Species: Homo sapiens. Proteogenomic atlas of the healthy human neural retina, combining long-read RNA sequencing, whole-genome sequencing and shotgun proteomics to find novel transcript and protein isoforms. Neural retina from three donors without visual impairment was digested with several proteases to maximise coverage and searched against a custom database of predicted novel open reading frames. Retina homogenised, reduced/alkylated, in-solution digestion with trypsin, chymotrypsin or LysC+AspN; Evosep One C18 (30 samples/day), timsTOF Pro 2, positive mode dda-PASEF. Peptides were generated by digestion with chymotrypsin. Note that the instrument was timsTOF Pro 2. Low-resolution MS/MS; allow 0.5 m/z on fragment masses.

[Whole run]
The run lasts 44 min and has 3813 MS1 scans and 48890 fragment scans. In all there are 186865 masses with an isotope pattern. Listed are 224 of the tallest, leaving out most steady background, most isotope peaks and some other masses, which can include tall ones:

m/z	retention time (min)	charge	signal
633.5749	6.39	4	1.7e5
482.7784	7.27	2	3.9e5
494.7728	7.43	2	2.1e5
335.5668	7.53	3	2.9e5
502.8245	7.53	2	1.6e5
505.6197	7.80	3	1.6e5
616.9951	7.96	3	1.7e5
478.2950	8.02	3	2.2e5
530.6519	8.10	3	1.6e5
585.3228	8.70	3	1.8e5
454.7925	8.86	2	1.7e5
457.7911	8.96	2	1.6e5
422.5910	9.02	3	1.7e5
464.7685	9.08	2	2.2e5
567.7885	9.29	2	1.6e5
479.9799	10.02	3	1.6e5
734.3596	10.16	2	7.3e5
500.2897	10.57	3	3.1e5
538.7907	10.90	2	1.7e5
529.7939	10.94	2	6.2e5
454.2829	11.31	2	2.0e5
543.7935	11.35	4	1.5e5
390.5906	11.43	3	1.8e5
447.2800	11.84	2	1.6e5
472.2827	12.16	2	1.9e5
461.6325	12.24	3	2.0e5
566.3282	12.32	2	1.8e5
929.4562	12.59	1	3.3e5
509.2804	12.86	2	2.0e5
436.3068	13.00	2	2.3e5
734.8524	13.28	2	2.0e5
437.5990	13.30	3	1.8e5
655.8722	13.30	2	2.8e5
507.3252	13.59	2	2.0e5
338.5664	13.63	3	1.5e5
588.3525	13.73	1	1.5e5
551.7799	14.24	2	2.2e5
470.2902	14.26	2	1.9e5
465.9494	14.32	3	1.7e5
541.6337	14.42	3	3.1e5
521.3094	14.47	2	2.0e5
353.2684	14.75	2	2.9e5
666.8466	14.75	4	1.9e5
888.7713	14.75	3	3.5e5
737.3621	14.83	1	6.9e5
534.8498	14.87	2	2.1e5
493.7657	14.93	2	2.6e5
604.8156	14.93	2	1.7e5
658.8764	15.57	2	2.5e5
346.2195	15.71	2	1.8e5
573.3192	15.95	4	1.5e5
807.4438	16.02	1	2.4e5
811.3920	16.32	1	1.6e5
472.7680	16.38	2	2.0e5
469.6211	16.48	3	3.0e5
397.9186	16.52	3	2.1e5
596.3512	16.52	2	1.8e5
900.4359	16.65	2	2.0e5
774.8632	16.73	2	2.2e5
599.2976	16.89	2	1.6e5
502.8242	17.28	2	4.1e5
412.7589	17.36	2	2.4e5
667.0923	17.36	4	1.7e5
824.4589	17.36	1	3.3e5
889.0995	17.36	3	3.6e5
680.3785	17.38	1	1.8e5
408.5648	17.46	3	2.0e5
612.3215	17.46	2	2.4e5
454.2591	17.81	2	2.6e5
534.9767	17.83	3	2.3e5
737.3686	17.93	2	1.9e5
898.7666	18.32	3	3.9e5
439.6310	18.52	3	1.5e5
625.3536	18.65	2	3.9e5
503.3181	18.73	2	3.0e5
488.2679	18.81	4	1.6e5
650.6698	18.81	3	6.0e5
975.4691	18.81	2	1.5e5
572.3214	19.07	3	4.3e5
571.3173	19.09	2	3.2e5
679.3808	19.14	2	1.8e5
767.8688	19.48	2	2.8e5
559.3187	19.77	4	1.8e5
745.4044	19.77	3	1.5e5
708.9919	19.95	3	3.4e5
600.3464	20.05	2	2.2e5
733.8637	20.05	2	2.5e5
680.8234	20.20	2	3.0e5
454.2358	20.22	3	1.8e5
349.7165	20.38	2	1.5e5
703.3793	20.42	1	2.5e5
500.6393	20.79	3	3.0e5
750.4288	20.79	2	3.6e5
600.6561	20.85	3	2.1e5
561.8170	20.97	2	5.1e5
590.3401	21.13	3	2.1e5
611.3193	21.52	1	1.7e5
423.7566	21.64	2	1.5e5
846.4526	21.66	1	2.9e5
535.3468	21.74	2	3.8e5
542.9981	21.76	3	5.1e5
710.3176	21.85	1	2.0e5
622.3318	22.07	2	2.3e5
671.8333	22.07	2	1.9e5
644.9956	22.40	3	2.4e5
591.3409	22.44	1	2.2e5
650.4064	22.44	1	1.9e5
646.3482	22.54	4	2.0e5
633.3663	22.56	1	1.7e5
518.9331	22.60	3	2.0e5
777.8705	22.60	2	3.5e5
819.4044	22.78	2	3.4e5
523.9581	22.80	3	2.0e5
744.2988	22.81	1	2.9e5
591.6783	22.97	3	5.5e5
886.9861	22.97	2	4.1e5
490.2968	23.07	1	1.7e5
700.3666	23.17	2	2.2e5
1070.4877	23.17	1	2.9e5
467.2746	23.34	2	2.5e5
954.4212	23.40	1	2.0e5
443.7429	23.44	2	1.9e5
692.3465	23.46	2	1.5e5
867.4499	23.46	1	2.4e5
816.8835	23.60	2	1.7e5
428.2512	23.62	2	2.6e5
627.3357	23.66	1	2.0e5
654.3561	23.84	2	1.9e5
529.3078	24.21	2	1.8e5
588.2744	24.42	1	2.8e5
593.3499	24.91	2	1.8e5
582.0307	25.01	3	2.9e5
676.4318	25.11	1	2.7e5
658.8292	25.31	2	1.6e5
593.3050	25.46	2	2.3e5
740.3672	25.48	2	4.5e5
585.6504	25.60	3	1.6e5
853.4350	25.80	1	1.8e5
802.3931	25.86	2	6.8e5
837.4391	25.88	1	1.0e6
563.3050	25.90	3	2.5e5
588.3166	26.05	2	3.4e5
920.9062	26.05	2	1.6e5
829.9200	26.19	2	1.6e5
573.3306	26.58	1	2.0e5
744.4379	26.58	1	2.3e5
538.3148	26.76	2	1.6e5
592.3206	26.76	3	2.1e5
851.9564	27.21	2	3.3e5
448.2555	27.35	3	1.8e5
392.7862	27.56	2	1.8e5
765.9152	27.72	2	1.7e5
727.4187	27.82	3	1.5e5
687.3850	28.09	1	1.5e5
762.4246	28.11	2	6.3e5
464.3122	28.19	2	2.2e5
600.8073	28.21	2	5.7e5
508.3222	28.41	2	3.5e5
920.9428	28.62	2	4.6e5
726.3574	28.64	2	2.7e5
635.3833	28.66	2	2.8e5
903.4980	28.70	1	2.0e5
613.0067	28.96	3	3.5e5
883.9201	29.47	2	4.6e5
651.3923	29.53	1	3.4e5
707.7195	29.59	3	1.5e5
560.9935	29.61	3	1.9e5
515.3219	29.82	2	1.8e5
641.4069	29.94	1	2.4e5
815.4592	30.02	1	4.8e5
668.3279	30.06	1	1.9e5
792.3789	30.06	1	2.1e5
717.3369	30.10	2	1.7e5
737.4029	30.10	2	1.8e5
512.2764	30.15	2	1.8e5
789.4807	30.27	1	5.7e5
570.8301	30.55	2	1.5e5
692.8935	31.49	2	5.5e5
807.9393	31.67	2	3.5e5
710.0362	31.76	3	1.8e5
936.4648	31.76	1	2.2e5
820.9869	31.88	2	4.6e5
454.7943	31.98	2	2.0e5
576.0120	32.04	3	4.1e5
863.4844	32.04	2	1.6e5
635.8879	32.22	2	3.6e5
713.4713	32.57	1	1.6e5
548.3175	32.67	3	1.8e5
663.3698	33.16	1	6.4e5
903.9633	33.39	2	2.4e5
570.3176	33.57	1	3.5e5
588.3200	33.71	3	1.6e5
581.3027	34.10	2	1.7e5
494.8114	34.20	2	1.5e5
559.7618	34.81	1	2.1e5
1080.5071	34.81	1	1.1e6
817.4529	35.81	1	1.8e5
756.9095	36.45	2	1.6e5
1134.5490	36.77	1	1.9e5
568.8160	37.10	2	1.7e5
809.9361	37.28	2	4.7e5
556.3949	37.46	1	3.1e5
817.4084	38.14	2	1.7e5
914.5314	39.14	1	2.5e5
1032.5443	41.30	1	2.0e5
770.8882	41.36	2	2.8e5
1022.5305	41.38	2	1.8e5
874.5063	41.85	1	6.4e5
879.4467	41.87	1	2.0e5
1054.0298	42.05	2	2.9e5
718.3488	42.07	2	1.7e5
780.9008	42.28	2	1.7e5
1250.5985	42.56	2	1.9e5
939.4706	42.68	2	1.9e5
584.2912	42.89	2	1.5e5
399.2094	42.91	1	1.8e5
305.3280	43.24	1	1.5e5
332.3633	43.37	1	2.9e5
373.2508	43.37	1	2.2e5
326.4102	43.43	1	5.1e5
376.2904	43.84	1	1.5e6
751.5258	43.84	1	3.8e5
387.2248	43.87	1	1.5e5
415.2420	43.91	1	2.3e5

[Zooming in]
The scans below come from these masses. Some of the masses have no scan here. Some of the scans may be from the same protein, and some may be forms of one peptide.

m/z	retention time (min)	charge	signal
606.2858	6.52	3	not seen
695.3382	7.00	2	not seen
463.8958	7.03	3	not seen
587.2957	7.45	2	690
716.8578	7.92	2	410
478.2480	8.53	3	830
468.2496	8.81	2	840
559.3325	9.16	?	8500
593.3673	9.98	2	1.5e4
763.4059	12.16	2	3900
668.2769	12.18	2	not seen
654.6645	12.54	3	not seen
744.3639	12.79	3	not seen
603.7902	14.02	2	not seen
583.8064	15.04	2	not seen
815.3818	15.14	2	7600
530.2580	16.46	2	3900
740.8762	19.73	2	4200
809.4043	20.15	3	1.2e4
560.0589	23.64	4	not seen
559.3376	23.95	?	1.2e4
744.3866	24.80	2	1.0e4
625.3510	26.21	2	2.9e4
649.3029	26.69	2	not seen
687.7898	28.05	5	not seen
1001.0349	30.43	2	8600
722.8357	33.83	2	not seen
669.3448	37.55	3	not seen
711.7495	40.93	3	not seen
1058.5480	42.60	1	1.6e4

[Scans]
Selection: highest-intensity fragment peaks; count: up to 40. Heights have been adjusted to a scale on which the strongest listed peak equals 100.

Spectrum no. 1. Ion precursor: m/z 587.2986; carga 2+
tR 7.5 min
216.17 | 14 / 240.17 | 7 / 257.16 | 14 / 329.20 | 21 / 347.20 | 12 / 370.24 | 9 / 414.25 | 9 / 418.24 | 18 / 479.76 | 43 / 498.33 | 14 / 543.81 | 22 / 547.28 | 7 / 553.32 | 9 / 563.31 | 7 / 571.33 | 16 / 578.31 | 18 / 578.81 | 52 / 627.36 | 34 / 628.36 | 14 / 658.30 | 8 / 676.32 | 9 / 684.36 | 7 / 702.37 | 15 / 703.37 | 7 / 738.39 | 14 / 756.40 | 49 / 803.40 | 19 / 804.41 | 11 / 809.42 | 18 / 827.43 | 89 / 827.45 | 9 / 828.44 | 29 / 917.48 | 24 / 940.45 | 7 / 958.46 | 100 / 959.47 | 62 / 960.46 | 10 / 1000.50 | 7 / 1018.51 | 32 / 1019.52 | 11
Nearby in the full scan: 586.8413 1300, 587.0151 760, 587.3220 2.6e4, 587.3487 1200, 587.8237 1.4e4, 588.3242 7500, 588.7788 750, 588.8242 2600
Best hit: SKMAEEKLTH
Probability correct: 0.99
Protein: Stathmin (STMN1, P16949)
Assigned peaks: 958.46 y8; 827.43 y7; 959.47 y8 13C; 756.40 y6; 479.76 y8++; 627.36 y5; 1018.51 b9; 917.48 b8; 543.81 y9++; 329.20 b3-H2O; 418.24 b4; 809.42 y7-H2O; 578.31 precursor-H2O++; 498.33 y4; 257.16 y2; 738.39 y6-H2O; 216.17 b2; 628.36 y5 13C; 347.20 b3; 804.41 b7; 1019.52 b9 13C; 414.25 y7++; 370.24 y3; 676.32 b6; 658.30 b6-H2O; 940.45 y8-H2O; 240.17 y2-NH3; 547.28 b5; 1000.50 b9-H2O

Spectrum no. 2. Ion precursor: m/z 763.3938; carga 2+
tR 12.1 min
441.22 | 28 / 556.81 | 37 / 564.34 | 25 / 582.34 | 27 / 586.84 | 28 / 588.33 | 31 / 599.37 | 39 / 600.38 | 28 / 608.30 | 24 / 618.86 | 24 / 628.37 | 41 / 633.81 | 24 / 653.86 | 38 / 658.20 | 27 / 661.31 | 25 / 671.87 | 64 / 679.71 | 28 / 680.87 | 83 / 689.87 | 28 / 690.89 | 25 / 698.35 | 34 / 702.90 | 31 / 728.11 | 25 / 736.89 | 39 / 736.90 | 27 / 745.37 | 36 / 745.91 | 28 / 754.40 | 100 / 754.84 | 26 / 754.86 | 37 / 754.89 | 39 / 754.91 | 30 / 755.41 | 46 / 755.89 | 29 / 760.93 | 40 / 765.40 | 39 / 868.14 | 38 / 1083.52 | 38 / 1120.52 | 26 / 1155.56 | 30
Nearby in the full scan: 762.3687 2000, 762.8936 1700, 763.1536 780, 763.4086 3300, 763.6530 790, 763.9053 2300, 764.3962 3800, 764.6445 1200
Best hit: KATAAGVKQTESTSF
Probability correct: 0.90
Protein: Proteasome subunit alpha type-6 (PSMA6, P60900)
Assigned peaks: 754.40 precursor-H2O++; 680.87 b14++; 599.37 b7; 1083.52 y10; 1155.56 b12-NH3; 586.84 b12++; 441.22 y4; 582.34 b7-NH3

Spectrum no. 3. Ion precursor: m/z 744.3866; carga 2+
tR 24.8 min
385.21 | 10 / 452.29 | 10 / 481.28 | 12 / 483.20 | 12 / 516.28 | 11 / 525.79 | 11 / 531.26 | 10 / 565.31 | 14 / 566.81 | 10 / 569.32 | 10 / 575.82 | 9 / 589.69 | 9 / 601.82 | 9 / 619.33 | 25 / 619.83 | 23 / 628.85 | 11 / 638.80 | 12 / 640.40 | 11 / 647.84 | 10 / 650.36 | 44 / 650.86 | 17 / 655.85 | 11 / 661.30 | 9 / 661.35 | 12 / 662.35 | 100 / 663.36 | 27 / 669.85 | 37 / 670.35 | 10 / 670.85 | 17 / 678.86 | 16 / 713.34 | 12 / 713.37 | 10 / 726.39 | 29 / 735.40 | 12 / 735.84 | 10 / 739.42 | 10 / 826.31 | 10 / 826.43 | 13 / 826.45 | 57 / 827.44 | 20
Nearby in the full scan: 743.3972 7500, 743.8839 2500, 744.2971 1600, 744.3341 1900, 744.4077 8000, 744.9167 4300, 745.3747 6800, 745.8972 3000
Best hit: TSPGRVDLPGSSTTL
Probability correct: 0.90
Protein: Sorbin and SH3 domain-containing protein 2 (SORBS2, O94875)
Assigned peaks: 662.35 y7; 826.45 b8; 650.36 y13++; 663.36 y7 13C; 827.44 b8 13C; 565.31 y6; 481.28 b5-H2O; 735.40 precursor-H2O++; 713.34 b7; 601.82 y12++

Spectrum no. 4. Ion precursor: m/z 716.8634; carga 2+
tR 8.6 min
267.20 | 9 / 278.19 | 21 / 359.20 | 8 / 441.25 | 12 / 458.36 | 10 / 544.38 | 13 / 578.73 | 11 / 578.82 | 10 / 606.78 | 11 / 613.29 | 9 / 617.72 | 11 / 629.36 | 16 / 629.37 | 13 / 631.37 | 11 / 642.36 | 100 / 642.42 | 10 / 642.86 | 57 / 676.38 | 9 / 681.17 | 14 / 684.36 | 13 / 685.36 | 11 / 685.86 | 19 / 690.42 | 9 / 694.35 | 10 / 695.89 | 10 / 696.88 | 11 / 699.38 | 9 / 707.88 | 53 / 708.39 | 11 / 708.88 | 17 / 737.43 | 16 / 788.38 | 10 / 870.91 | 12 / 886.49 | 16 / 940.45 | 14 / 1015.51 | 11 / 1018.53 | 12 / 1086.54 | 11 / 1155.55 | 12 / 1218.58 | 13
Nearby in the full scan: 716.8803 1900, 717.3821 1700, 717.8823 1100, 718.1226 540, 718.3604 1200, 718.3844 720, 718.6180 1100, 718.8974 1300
Compared with scan 1, the neutral mass is about 259.13 Da heavier. Recurring here: that scan's b6 and b9. Moved by the same mass: scan 1's y3 to 629.36 (y5 here), y5 to 886.49 (y7 here), y6 to 1015.51 (y8 here), y7 to 1086.54 (y9 here).
Best hit: SKMAEEKLTHKM
Probability correct: 0.99
Protein: Stathmin (STMN1, P16949)
Assigned peaks: 642.36 b11++; 707.88 precursor-H2O++; 278.19 y2; 886.49 y7; 629.36 y5; 1155.55 b10; 1018.53 b9; 1015.51 y8; 1086.54 y9; 676.38 b6

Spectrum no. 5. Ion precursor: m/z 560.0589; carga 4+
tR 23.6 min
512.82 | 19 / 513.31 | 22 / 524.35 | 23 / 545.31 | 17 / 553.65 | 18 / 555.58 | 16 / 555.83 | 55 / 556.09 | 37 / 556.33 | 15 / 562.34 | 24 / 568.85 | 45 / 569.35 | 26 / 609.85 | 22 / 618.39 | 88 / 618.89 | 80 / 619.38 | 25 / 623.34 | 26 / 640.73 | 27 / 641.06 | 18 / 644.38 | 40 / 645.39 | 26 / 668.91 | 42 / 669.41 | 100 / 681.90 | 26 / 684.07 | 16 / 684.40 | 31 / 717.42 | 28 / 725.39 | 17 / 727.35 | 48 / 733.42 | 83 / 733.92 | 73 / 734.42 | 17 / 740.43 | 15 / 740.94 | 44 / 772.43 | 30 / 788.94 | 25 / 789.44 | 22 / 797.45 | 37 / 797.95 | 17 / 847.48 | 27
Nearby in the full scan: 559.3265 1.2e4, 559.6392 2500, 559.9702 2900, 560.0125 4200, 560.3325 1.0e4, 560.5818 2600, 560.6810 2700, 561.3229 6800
Best hit: STEKVVQETVLVEERRVVH
Probability correct: 0.99
Protein: Band 4.1-like protein 3 (EPB41L3, Q9Y2J2)
Assigned peaks: 618.39 y10++; 733.42 y12++; 555.83 precursor-H2O++++; 568.85 y9++; 668.91 y11++; 644.38 b6; 797.45 y13++; 772.43 b7; 545.31 b5

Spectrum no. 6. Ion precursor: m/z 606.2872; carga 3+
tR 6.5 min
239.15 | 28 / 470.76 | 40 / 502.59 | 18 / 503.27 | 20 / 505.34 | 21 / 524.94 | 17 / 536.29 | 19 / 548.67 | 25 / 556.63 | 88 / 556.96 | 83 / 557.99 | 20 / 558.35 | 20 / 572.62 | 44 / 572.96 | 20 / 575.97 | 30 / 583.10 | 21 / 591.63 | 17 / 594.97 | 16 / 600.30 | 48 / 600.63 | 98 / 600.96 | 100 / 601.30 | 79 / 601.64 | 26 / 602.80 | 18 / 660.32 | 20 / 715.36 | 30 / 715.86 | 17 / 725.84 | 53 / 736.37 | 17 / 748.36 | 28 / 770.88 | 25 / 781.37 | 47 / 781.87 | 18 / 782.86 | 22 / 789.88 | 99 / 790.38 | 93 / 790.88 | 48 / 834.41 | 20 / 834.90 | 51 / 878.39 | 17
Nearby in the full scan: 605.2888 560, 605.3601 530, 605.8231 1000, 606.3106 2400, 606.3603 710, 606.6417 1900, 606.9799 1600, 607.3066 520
Best hit: THKMEANKENREAQM
Probability correct: 0.99
Protein: Stathmin (STMN1, P16949)
Assigned peaks: 789.88 y13++; 600.63 precursor-H2O+++; 556.63 b14+++; 725.84 y12++; 572.62 y14+++; 470.76 b8++; 748.36 y6; 239.15 b2; 503.27 y8++; 834.41 b14++; 660.32 y11++

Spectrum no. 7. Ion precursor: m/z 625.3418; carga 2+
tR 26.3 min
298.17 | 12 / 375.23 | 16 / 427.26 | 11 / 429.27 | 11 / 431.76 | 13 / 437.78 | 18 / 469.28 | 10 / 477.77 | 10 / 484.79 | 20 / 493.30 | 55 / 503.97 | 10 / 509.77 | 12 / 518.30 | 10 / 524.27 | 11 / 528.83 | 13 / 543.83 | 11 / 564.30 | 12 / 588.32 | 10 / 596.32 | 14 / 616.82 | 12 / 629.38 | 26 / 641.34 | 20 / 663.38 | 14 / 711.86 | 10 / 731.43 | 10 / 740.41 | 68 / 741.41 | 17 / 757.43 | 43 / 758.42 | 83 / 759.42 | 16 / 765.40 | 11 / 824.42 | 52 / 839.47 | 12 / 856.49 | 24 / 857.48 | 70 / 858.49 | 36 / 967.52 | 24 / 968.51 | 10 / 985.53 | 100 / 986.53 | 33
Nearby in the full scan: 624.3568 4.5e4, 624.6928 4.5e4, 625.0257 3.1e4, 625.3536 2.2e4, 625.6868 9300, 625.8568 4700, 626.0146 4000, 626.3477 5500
Best hit: EVSGSKAVVQVF
Probability correct: 0.90
Protein: V-type proton ATPase subunit B, brain isoform (ATP6V1B2, P21281)
Assigned peaks: 985.53 b10; 758.42 b8; 857.48 b9; 740.41 b8-H2O; 493.30 b10++; 858.49 b9 13C; 986.53 b10 13C; 967.52 b10-H2O; 641.34 b7-H2O; 759.42 b8 13C; 375.23 y3-H2O; 298.17 b3-H2O; 839.47 b9-H2O; 588.32 b6

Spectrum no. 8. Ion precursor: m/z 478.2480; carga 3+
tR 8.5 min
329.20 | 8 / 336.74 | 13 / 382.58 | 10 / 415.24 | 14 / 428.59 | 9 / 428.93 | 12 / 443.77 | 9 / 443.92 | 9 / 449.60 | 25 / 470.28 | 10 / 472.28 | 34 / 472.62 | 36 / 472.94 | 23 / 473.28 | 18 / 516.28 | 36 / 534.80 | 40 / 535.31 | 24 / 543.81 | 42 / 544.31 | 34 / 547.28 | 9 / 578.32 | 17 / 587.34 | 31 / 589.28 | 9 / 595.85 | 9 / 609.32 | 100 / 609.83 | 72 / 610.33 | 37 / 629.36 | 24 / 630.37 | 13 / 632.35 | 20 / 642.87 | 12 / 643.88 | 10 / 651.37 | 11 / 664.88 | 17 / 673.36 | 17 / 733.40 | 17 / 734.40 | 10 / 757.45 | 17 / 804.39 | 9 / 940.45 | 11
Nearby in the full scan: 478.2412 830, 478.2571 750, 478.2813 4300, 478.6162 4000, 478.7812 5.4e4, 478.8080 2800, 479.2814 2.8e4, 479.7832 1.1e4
Compared with scan 1, this peptide measures about 259.14 Da heavier. The peaks in common include scan 1's b5 and b7. Shifted by that mass, divided by the ion's charge: scan 1's y2 to 516.28 (y4 here), y3 to 629.36 (y5 here), y4 to 757.45 (y6 here), y7++ to 543.81 (y9++ here), y8++ to 609.32 (y10++ here).
Best hit: SKMAEEKLTHKM
Probability correct: 0.99
Protein: Stathmin (STMN1, P16949)
Assigned peaks: 609.32 y10++; 543.81 y9++; 472.62 precursor-H2O+++; 516.28 y4; 449.60 y11+++; 629.36 y5; 757.45 y6; 578.32 b10++; 673.36 y11++; 415.24 y3; 630.37 y5 13C; 428.93 b11+++; 443.77 y7++; 547.28 b5; 804.39 b7; 329.20 b3-H2O

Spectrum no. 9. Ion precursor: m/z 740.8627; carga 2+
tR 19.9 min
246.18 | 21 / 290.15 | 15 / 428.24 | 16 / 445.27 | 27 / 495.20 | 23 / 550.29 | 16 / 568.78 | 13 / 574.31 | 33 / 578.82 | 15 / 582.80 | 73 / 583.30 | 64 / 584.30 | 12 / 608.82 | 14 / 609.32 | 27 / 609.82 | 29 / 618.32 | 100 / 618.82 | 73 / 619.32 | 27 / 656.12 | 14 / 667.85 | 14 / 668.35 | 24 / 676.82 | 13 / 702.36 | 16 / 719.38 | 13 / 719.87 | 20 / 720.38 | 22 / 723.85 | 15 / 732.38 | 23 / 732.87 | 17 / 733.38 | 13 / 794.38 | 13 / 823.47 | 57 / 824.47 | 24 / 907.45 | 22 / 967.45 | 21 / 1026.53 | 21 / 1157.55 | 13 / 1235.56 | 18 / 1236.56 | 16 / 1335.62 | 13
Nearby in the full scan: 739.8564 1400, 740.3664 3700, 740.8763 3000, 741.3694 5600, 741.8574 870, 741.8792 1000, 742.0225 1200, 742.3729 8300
Best hit: TNFKSSEIEQAVQ
Probability correct: 0.99
Protein: Actin-related protein 2/3 complex subunit 5-like protein (ARPC5L, Q9BPX5)
Assigned peaks: 618.32 b11++; 582.80 b10++; 574.31 y5; 445.27 y4; 907.45 b8; 246.18 y2; 1235.56 b11; 1236.56 b11 13C; 550.29 a5; 428.24 y4-NH3; 667.85 b12++; 794.38 b7

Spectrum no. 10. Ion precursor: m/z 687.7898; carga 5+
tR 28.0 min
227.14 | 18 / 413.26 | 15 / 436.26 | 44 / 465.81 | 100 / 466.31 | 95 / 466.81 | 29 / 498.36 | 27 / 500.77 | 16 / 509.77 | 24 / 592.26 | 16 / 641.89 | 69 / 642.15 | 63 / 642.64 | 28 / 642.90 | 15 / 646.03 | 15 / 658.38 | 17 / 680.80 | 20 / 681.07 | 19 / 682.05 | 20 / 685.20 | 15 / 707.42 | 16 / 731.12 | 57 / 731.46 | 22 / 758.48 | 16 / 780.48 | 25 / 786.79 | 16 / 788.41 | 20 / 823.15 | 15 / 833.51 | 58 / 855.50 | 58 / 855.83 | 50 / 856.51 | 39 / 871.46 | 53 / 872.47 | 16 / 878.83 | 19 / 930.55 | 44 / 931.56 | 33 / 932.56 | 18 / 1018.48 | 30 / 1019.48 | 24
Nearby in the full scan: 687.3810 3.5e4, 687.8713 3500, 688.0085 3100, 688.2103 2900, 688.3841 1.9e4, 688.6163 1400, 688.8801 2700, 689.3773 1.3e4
Best hit: SPRSKESVPEFPLSPPKKKDLSLEEIQKKL
Probability correct: 0.90
Protein: Stathmin (STMN1, P16949)
Assigned peaks: 855.50 y22+++; 731.12 y19+++; 871.46 b8; 436.26 b8++; 498.36 y4-H2O; 780.48 y20+++; 658.38 y11++; 758.48 y6; 872.47 b8 13C; 500.77 y8++; 786.79 y13++; 685.20 b6; 823.15 y21+++

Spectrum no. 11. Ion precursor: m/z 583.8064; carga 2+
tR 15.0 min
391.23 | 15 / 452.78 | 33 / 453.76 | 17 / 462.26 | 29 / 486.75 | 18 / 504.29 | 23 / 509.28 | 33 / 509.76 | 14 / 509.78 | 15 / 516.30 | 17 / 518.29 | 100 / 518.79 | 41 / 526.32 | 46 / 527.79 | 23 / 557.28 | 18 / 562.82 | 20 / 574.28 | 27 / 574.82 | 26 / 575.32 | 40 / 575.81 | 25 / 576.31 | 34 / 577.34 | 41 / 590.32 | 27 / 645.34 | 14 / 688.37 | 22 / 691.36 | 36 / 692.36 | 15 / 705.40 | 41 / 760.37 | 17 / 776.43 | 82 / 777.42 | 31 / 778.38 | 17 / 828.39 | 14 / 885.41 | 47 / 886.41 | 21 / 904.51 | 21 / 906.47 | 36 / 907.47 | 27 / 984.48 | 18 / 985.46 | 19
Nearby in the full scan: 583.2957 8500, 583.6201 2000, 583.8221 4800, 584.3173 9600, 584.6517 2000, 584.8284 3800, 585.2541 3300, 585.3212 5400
Best hit: DFKAQTSKEL
Probability correct: 0.99
Protein: Sorbin and SH3 domain-containing protein 2 (SORBS2, O94875)
Assigned peaks: 518.29 b9++; 776.43 y7; 526.32 y9++; 705.40 y6; 577.34 y5; 906.47 b8; 691.36 b6; 452.78 y8++; 777.42 y7 13C; 462.26 b4; 590.32 b5; 907.47 b8 13C; 574.82 precursor-H2O++; 688.37 y6-NH3; 904.51 y8; 760.37 b7-H2O; 692.36 b6 13C; 391.23 b3

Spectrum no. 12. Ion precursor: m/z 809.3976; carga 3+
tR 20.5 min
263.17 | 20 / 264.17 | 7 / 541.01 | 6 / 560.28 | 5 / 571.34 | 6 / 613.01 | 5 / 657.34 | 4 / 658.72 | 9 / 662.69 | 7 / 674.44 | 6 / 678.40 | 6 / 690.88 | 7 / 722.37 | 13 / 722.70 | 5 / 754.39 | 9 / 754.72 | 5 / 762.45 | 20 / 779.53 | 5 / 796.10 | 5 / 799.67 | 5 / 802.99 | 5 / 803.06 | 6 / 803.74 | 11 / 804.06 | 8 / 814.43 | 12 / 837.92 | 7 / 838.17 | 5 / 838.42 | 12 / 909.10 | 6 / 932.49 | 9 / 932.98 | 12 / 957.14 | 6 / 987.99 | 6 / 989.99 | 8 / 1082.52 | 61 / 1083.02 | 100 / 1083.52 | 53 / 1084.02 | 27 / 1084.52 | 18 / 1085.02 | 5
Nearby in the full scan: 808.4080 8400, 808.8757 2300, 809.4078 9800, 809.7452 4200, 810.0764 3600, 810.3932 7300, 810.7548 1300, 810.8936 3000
Best hit: SSNKPQRPVFTHENIQGGGEPF
Probability correct: 0.90
Protein: Sorbin and SH3 domain-containing protein 2 (SORBS2, O94875)
Assigned peaks: 1083.02 b20++; 814.43 y15++; 932.49 b16++; 804.06 y8; 754.72 b13++

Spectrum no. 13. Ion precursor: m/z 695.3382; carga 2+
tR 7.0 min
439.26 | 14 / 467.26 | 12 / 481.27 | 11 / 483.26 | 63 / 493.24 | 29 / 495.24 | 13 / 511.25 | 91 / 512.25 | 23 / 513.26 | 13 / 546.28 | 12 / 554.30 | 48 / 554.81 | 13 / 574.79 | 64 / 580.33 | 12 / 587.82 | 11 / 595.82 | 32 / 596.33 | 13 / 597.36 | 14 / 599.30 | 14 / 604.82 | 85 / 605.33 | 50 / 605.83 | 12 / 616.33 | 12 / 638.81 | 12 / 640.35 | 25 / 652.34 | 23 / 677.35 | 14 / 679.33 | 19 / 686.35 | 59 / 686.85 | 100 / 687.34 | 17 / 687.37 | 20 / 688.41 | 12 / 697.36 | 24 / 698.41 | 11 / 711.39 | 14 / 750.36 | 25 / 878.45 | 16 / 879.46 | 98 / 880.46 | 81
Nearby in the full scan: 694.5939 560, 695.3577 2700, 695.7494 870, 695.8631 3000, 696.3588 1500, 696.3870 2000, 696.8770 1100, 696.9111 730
Best hit: SAQSHPAAKTQTY
Probability correct: 0.99
Protein: Sorbin and SH3 domain-containing protein 2 (SORBS2, O94875)
Assigned peaks: 879.46 y8; 511.25 b5; 604.82 b12++; 483.26 a5; 686.35 precursor-H2O++; 554.30 b11++; 493.24 b5-H2O; 750.36 b8; 640.35 y5; 512.25 y4; 679.33 b7; 878.45 b9; 711.39 y6; 495.24 y4-NH3; 580.33 a6; 616.33 y11++

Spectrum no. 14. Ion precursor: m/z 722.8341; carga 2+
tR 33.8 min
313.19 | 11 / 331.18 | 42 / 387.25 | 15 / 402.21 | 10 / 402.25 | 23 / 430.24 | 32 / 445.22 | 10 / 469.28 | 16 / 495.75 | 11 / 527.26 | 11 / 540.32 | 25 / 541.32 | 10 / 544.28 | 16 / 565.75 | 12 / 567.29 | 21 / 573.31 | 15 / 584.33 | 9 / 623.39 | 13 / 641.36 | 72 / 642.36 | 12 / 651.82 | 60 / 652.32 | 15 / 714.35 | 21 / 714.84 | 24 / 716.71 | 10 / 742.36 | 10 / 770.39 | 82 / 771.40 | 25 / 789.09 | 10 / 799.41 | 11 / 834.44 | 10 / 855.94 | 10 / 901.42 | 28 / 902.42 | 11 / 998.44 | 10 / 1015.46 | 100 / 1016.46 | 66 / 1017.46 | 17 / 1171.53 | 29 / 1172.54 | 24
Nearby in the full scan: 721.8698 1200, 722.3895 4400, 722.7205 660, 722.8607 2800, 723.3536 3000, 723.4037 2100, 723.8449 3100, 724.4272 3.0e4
Best hit: AAMGVNMETARFF
Probability correct: 0.99
Protein: V-type proton ATPase subunit B, brain isoform (ATP6V1B2, P21281) (or a close relative)
Assigned peaks: 1015.46 y8; 770.39 y6; 641.36 y5; 1016.46 y8 13C; 651.82 y11++; 331.18 b4; 430.24 b5; 1171.53 y10; 901.42 y7; 540.32 y4; 771.40 y6 13C; 1172.54 y10 13C; 402.25 a5; 544.28 b6; 469.28 y3; 623.39 y5-H2O; 642.36 y5 13C; 902.42 y7 13C; 313.19 y2 or b4-H2O; 527.26 b6-NH3; 998.44 y8-NH3; 541.32 y4 13C

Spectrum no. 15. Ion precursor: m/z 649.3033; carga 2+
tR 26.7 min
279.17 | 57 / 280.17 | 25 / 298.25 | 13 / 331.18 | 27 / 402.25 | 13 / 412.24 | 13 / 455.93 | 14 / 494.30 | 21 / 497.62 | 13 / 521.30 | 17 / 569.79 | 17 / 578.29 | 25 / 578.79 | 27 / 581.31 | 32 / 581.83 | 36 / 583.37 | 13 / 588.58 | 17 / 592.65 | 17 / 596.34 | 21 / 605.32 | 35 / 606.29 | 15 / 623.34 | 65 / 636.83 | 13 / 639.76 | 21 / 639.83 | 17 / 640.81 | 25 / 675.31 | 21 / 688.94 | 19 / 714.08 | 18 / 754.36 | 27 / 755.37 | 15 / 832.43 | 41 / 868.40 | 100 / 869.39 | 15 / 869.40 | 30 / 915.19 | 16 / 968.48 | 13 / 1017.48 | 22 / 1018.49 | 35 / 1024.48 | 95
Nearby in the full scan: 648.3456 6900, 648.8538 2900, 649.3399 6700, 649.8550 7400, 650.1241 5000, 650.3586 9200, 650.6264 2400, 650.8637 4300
Relative to scan 14, this peptide measures about 147.06 Da lighter. Shared peaks include that scan's b4. Moved by the same mass: that scan's y5 to 494.30 (y4 here), y6 to 623.34 (y5 here), y7 to 754.36 (y6 here), y8 to 868.40 (y7 here), y10 to 1024.48 (y9 here).
Best hit: AAMGVNMETARF
Probability correct: 0.99
Protein: V-type proton ATPase subunit B, brain isoform (ATP6V1B2, P21281) (or a close relative)
Assigned peaks: 868.40 y7; 1024.48 y9; 623.34 y5; 331.18 b4; 754.36 y6; 578.29 y10++; 494.30 y4; 675.31 b7; 755.37 y6 13C; 869.39 y7 13C; 402.25 a5; 412.24 b5-H2O

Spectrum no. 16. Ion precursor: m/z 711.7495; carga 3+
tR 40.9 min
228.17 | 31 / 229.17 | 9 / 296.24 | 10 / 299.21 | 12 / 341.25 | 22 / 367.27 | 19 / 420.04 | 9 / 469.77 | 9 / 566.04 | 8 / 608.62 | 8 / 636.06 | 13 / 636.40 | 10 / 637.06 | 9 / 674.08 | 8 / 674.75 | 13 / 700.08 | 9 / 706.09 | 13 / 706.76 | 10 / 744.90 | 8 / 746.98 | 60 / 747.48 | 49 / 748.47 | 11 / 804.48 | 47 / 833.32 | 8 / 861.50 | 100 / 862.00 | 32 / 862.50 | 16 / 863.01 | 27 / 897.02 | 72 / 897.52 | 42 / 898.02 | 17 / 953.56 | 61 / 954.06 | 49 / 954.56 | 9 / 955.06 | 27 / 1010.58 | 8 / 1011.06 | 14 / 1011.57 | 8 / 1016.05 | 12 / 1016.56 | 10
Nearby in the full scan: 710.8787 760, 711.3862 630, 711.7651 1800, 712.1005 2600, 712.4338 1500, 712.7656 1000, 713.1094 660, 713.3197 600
Best hit: LNLANDPTIERIITPRLAL
Probability correct: 0.90
Protein: V-type proton ATPase subunit B, brain isoform (ATP6V1B2, P21281) (or a close relative)
Assigned peaks: 861.50 y15++; 897.02 y16++; 953.56 y17++; 746.98 y13++; 804.48 y14++; 228.17 b2; 341.25 b3; 1011.06 y18++; 706.09 precursor-H2O+++; 636.40 y17+++

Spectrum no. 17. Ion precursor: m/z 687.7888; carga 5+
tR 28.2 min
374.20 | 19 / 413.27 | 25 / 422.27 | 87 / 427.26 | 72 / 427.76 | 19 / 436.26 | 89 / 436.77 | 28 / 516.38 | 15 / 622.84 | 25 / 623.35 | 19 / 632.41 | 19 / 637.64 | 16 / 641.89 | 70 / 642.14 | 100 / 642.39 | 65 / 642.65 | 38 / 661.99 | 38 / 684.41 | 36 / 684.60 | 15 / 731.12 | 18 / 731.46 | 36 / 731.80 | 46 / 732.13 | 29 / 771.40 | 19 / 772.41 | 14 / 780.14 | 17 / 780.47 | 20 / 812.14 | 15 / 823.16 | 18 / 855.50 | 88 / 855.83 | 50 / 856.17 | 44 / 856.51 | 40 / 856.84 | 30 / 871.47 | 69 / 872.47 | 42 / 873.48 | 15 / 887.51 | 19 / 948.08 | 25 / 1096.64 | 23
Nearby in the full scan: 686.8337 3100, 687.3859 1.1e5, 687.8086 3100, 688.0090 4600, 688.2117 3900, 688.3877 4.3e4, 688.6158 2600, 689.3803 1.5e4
Same precursor as scan 10 and at about the same time. Shared peaks include scan 10's b8, b8++, y19+++, y20+++, y21+++ and y22+++.
Best hit: SPRSKESVPEFPLSPPKKKDLSLEEIQKKL
Probability correct: 0.90
Protein: Stathmin (STMN1, P16949)
Assigned peaks: 436.26 b8++; 855.50 y22+++; 871.47 b8; 872.47 b8 13C; 684.41 precursor-H2O^5; 731.46 y19+++; 622.84 b11++; 780.47 y20+++; 771.40 b14++; 887.51 y7; 632.41 y16+++; 823.16 y21+++; 516.38 y4

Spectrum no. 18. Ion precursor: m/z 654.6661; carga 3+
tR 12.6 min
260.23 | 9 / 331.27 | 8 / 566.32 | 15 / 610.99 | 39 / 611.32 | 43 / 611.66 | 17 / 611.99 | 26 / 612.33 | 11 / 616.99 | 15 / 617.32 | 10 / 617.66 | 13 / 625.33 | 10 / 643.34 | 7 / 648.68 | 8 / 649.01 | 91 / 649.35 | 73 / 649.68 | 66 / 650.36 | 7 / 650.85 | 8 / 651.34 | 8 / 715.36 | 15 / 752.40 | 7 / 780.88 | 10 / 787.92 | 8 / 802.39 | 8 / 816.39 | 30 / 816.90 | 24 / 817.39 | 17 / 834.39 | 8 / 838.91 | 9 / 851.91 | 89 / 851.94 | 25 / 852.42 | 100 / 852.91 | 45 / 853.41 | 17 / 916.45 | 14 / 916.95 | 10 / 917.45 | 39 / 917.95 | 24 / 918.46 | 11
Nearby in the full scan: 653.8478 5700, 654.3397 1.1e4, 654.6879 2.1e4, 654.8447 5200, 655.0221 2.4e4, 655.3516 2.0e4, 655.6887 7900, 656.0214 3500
Best hit: KMEANKENREAQMAAKL
Probability correct: 0.99
Protein: Stathmin (STMN1, P16949)
Assigned peaks: 649.01 precursor-H2O+++; 851.91 y15++ or b15++; 611.32 b16+++; 917.45 y16++; 816.39 b14++; 715.36 b12++ or y7-NH3; 566.32 y10++; 780.88 b13++; 260.23 y2 or b2; 331.27 y3; 651.34 b11++; 643.34 y6-H2O

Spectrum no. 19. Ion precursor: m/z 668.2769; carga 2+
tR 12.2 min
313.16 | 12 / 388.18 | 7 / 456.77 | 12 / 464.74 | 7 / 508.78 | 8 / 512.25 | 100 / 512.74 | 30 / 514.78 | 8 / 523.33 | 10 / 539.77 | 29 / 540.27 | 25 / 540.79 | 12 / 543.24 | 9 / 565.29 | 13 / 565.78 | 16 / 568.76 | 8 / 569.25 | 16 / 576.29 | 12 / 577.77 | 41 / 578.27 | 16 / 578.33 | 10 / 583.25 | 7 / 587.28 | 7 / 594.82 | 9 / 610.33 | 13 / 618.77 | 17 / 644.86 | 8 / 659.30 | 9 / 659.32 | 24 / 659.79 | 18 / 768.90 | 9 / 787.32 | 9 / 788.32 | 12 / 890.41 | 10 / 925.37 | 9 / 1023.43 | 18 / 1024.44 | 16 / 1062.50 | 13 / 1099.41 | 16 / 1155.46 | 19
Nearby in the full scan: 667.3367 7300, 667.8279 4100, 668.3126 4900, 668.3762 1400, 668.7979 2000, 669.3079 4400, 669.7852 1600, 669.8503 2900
Best hit: VHKPDDDTDMY
Probability correct: 0.85
Protein: Sorbin and SH3 domain-containing protein 2 (SORBS2, O94875)
Assigned peaks: 512.25 b9++; 577.77 b10++; 659.32 precursor-H2O++; 1023.43 b9; 618.77 y10++; 1099.41 y9; 313.16 y2; 890.41 b8-H2O

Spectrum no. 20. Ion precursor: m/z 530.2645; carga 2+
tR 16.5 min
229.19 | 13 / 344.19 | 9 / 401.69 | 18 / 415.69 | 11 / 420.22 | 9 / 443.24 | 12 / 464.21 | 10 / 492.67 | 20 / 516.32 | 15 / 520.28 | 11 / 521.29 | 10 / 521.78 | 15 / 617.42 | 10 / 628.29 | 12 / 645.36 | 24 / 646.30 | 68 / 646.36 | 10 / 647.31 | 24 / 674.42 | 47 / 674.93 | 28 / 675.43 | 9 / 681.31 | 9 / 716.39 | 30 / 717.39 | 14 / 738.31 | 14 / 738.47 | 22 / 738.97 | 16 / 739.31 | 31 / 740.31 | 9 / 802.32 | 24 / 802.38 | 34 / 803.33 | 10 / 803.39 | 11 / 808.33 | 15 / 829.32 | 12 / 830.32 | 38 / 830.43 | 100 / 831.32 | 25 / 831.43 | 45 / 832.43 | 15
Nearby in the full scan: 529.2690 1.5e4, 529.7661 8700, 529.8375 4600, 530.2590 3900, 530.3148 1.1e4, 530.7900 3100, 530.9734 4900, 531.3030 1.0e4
Best hit: TQNAEMRPL
Probability correct: 0.99
Protein: Proteasome subunit alpha type-6 (PSMA6, P60900)
Assigned peaks: 830.43 y7; 716.39 y6; 645.36 y5; 516.32 y4; 717.39 y6 13C; 229.19 y2; 628.29 y5-NH3; 415.69 y7++; 344.19 b3

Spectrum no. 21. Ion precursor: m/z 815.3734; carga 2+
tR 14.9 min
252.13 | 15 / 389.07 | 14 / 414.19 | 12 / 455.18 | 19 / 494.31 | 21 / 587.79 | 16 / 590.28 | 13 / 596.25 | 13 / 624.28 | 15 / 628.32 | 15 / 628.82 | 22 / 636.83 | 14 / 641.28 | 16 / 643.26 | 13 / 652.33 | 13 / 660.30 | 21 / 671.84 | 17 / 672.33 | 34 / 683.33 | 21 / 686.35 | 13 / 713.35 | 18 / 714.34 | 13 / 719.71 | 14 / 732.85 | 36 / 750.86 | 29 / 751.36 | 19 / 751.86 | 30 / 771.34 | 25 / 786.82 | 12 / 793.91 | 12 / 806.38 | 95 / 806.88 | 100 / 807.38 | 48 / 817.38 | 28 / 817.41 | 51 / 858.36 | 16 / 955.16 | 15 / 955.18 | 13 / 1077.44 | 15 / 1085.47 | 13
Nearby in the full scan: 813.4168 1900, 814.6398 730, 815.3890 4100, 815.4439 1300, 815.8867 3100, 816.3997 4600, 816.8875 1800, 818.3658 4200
Best hit: EGTSGIDAKKTSC[Carbamidomethyl]EF
Probability correct: 0.99
Protein: V-type proton ATPase subunit B, brain isoform (ATP6V1B2, P21281)
Assigned peaks: 806.38 precursor-H2O++; 732.85 b14++; 750.86 y14++; 771.34 y6; 660.30 b7; 455.18 y3; 713.35 b8-H2O; 671.84 y12++; 628.32 y11++; 643.26 y5; 1085.47 y9; 414.19 b5-H2O

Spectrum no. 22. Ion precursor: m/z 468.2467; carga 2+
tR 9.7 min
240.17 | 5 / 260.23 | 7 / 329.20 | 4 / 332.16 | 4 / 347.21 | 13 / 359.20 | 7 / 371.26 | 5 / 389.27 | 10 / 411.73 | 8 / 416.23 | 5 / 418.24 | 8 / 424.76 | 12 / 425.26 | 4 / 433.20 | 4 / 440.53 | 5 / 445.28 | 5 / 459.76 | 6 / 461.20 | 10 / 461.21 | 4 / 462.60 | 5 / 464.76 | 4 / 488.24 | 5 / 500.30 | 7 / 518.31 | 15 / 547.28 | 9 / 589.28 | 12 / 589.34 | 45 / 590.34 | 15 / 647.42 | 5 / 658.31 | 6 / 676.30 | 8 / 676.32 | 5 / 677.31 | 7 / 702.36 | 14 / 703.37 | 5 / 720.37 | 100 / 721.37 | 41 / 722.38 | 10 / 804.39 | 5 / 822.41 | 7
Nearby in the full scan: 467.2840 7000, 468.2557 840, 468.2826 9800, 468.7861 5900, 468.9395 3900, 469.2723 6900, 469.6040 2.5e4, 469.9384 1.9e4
Relative to scan 1, the neutral mass is about 238.10 Da lighter. The peaks in common include scan 1's b3, b4, b5, b6 and b7. Shifted by that mass: scan 1's y4 to 260.23 (y2 here), y5 to 389.27 (y3 here), y6 to 518.31 (y4 here), y7 to 589.34 (y5 here), y8 to 720.37 (y6 here).
Best hit: SKMAEEKL
Probability correct: 0.99
Protein: Stathmin (STMN1, P16949) (or a close relative)
Assigned peaks: 720.37 y6; 589.34 y5; 721.37 y6 13C; 518.31 y4; 590.34 y5 13C; 702.36 y6-H2O; 347.21 b3; 424.76 y7++; 389.27 y3; 547.28 b5; 676.30 b6; 418.24 b4; 260.23 y2; 500.30 y4-H2O; 658.31 b6-H2O; 804.39 b7; 371.26 y3-H2O; 329.20 b3-H2O

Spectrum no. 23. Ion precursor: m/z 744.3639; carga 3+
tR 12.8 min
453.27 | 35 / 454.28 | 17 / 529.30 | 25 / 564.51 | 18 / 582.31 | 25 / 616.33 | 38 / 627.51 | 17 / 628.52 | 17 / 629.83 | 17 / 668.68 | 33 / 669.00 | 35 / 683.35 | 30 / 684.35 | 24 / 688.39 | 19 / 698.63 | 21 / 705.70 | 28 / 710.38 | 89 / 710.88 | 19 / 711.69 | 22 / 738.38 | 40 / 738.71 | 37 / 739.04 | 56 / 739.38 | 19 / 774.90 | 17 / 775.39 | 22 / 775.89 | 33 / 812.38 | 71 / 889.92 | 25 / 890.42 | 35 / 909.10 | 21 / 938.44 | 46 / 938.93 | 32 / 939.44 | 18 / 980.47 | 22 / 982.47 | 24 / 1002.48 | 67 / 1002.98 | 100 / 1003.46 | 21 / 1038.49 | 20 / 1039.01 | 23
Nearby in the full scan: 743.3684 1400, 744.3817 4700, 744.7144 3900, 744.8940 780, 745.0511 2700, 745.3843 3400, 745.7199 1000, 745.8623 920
Best hit: VQKMETKTESSGIETEPTVH
Probability correct: 0.90
Protein: Band 4.1-like protein 3 (EPB41L3, Q9Y2J2)
Assigned peaks: 1002.98 y18++; 710.38 b13++; 812.38 y7; 938.44 y17++ or b17++; 738.38 precursor-H2O+++; 616.33 b5; 669.00 y18+++; 890.42 b16++; 453.27 y4; 683.35 y6; 582.31 y5; 982.47 y9; 1039.01 b19++; 711.69 y19+++; 774.90 b14++

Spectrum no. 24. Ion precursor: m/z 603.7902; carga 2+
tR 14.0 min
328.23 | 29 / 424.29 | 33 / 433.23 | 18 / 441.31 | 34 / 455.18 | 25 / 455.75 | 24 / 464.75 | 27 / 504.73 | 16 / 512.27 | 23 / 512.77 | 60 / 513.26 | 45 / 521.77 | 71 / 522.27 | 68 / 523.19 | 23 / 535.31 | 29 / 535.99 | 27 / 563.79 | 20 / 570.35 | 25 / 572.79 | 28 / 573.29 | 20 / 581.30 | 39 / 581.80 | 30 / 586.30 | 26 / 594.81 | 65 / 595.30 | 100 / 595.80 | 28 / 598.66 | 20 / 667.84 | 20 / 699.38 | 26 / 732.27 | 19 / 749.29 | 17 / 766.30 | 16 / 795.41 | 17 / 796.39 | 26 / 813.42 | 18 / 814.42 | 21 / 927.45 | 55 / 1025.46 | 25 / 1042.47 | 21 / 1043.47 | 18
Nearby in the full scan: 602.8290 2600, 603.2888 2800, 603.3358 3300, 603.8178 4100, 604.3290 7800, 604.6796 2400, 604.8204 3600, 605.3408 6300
Best hit: QKAIEENNNF
Probability correct: 0.85
Alternative assignments: QKALEENNNF (prob. 0.15)
Protein: Stathmin (STMN1, P16949) (or a close relative)
Assigned peaks (first sequence): 594.81 precursor-H2O++; 927.45 b8; 441.31 b4; 424.29 b4-NH3; 328.23 b3; 796.39 b7-NH3; 699.38 b6; 570.35 b5; 813.42 b7; 749.29 y6-NH3; 795.41 b7-H2O; 766.30 y6

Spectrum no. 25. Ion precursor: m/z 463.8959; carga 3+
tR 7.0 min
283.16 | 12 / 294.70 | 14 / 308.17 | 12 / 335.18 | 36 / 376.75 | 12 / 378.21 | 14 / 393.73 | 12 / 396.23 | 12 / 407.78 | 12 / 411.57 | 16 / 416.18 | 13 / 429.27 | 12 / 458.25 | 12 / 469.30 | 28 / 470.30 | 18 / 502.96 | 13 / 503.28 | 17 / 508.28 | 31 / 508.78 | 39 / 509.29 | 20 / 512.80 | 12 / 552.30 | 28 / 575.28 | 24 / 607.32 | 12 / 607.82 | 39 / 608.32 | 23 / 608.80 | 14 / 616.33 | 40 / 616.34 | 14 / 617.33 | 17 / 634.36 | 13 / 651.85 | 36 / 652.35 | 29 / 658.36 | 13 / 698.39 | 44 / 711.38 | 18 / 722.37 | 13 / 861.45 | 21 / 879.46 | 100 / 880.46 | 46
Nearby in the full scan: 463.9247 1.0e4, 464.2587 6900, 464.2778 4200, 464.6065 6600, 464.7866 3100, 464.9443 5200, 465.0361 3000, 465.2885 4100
Same neutral mass as scan 13, in a different charge state and at about the same time. The peaks in common include that scan's y6, y8 and y11++.
Best hit: SAQSHPAAKTQTY
Probability correct: 0.99
Protein: Sorbin and SH3 domain-containing protein 2 (SORBS2, O94875)
Assigned peaks: 879.46 y8; 880.46 y8 13C; 616.33 y11++; 508.78 y9++; 651.85 y12++; 552.30 y10++; 608.32 b6; 861.45 y8-H2O or b9-NH3; 711.38 y6; 458.25 precursor-H2O+++; 283.16 y2

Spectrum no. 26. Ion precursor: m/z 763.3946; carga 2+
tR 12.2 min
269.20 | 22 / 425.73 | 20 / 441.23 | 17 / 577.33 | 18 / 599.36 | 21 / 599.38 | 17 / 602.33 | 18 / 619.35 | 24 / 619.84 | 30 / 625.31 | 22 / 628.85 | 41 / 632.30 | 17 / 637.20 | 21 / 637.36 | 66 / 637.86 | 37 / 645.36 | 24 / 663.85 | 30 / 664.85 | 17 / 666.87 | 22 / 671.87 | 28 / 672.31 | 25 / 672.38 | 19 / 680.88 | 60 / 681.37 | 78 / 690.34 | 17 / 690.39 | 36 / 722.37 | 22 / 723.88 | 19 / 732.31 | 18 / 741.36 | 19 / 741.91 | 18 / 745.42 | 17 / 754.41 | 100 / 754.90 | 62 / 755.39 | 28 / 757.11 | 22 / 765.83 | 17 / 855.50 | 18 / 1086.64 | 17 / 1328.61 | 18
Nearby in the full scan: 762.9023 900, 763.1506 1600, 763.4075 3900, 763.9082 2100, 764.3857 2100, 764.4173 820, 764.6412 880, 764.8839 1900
The same precursor as scan 2 and at about the same time. Shared peaks include that scan's b7, b14++ and y4.
Best hit: KATAAGVKQTESTSF
Probability correct: 0.99
Protein: Proteasome subunit alpha type-6 (PSMA6, P60900)
Assigned peaks: 754.41 precursor-H2O++; 637.36 b13++; 680.88 b14++; 690.39 y14-H2O++; 663.85 y13++; 599.36 b7; 855.50 b9; 441.23 y4

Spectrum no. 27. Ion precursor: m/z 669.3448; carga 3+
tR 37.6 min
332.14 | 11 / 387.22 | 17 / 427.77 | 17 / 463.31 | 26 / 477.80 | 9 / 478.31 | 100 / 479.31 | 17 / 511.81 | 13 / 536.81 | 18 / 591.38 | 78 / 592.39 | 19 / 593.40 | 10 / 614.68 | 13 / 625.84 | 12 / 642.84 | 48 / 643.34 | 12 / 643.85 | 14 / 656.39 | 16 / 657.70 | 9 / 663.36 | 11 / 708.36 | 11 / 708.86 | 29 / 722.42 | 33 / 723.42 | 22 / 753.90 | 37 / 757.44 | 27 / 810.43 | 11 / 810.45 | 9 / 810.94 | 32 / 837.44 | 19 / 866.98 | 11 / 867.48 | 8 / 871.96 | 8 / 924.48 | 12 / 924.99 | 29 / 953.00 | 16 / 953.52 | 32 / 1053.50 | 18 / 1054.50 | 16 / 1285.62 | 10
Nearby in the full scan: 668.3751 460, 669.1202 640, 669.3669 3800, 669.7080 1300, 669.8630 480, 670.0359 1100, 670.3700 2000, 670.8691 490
Best hit: TGDILRTPVSEDMLGRVF
Probability correct: 0.90
Protein: V-type proton ATPase subunit B, brain isoform (ATP6V1B2, P21281) (or a close relative)
Assigned peaks: 478.31 y4; 591.38 y5; 642.84 b12++; 753.90 y13++; 722.42 y6; 757.44 b7; 592.39 y5 13C; 837.44 y7; 1053.50 y9; 479.31 y4 13C; 387.22 b4; 427.77 b8++; 656.39 b6; 953.00 y17++; 511.81 b10-H2O++; 614.68 b17+++; 924.48 y16++; 810.43 y14++; 663.36 precursor-H2O+++; 708.36 b13++; 866.98 y15++

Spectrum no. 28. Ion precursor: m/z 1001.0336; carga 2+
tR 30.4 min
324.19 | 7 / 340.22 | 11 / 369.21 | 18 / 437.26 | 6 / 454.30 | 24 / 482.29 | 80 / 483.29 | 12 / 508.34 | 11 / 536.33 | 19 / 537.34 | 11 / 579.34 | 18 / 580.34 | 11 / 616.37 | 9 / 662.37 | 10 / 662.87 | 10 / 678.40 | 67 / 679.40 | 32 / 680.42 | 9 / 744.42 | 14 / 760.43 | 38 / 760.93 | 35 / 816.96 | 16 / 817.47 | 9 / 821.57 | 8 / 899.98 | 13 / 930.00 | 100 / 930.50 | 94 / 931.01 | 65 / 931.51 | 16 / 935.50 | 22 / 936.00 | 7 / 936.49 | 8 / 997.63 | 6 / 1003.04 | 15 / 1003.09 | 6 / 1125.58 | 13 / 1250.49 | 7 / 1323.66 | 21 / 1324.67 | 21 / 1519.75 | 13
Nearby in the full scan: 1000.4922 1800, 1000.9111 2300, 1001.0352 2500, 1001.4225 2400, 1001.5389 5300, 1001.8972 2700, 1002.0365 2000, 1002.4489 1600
Best hit: AAPELPVPTGGPAVGAREQAL
Probability correct: 0.99
Protein: V-type proton ATPase subunit B, brain isoform (ATP6V1B2, P21281)
Assigned peaks: 930.00 y19++; 482.29 b5; 678.40 b7; 760.43 y16++; 679.40 b7 13C; 454.30 a5; 935.50 b20++; 1323.66 y14; 1324.67 y14 13C; 369.21 b4; 579.34 b6; 816.96 y17++; 744.42 y7; 1519.75 y16; 1125.58 y12; 899.98 b19++; 483.29 b5 13C; 662.37 y14++; 616.37 y5

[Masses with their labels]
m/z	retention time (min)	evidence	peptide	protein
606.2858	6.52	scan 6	THKMEANKENREAQM	STMN1
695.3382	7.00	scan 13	SAQSHPAAKTQTY	SORBS2
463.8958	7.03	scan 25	SAQSHPAAKTQTY	SORBS2
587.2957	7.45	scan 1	SKMAEEKLTH	STMN1
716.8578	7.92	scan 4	SKMAEEKLTHKM	STMN1
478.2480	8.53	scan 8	SKMAEEKLTHKM	STMN1
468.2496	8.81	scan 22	SKMAEEKL	STMN1 (or a close relative)
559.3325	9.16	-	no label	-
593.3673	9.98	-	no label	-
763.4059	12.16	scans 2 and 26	KATAAGVKQTESTSF	PSMA6
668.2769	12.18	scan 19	VHKPDDDTDMY	SORBS2
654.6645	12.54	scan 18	KMEANKENREAQMAAKL	STMN1
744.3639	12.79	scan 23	VQKMETKTESSGIETEPTVH	EPB41L3
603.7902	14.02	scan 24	QKAIEENNNF	STMN1 (or a close relative)
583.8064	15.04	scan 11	DFKAQTSKEL	SORBS2
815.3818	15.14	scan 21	EGTSGIDAKKTSC[Carbamidomethyl]EF	ATP6V1B2
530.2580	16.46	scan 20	TQNAEMRPL	PSMA6
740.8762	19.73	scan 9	TNFKSSEIEQAVQ	ARPC5L
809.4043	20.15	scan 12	SSNKPQRPVFTHENIQGGGEPF	SORBS2
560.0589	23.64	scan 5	STEKVVQETVLVEERRVVH	EPB41L3
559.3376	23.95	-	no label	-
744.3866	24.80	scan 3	TSPGRVDLPGSSTTL	SORBS2
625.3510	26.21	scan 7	EVSGSKAVVQVF	ATP6V1B2
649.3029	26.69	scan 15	AAMGVNMETARF	ATP6V1B2 (or a close relative)
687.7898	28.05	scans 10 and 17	SPRSKESVPEFPLSPPKKKDLSLEEIQKKL	STMN1
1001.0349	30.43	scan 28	AAPELPVPTGGPAVGAREQAL	ATP6V1B2
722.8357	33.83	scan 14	AAMGVNMETARFF	ATP6V1B2 (or a close relative)
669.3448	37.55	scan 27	TGDILRTPVSEDMLGRVF	ATP6V1B2 (or a close relative)
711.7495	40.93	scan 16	LNLANDPTIERIITPRLAL	ATP6V1B2 (or a close relative)
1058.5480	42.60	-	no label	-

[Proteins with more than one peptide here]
- Scans 1, 4, 6, 8, 10, 17, 18, 22 and 24: 7 peptides of Stathmin (STMN1, P16949). These scans cover residues 25-54 and 84-120 of its 149 residues. 2 of the peptides could also come from a close relative.
- Scans 2, 20 and 26: 2 peptides of Proteasome subunit alpha type-6 (PSMA6, P60900). These scans cover residues 126-134 and 164-178 of its 246 residues.
- Scans 3, 11, 12, 13, 19 and 25: 5 peptides of Sorbin and SH3 domain-containing protein 2 (SORBS2, O94875). These scans cover residues 108-118, 134-146, 277-291, 873-882 and 1025-1046 of its 1100 residues.
- Scans 5 and 23: 2 peptides of Band 4.1-like protein 3 (EPB41L3, Q9Y2J2). These scans cover residues 823-842 and 847-865 of its 1087 residues.
- Scans 7, 14, 15, 16, 21, 27 and 28: 7 peptides of V-type proton ATPase subunit B, brain isoform (ATP6V1B2, P21281). These scans cover residues 13-33, 88-132, 232-244 and 261-279 of its 511 residues. 4 of the peptides could also come from a close relative.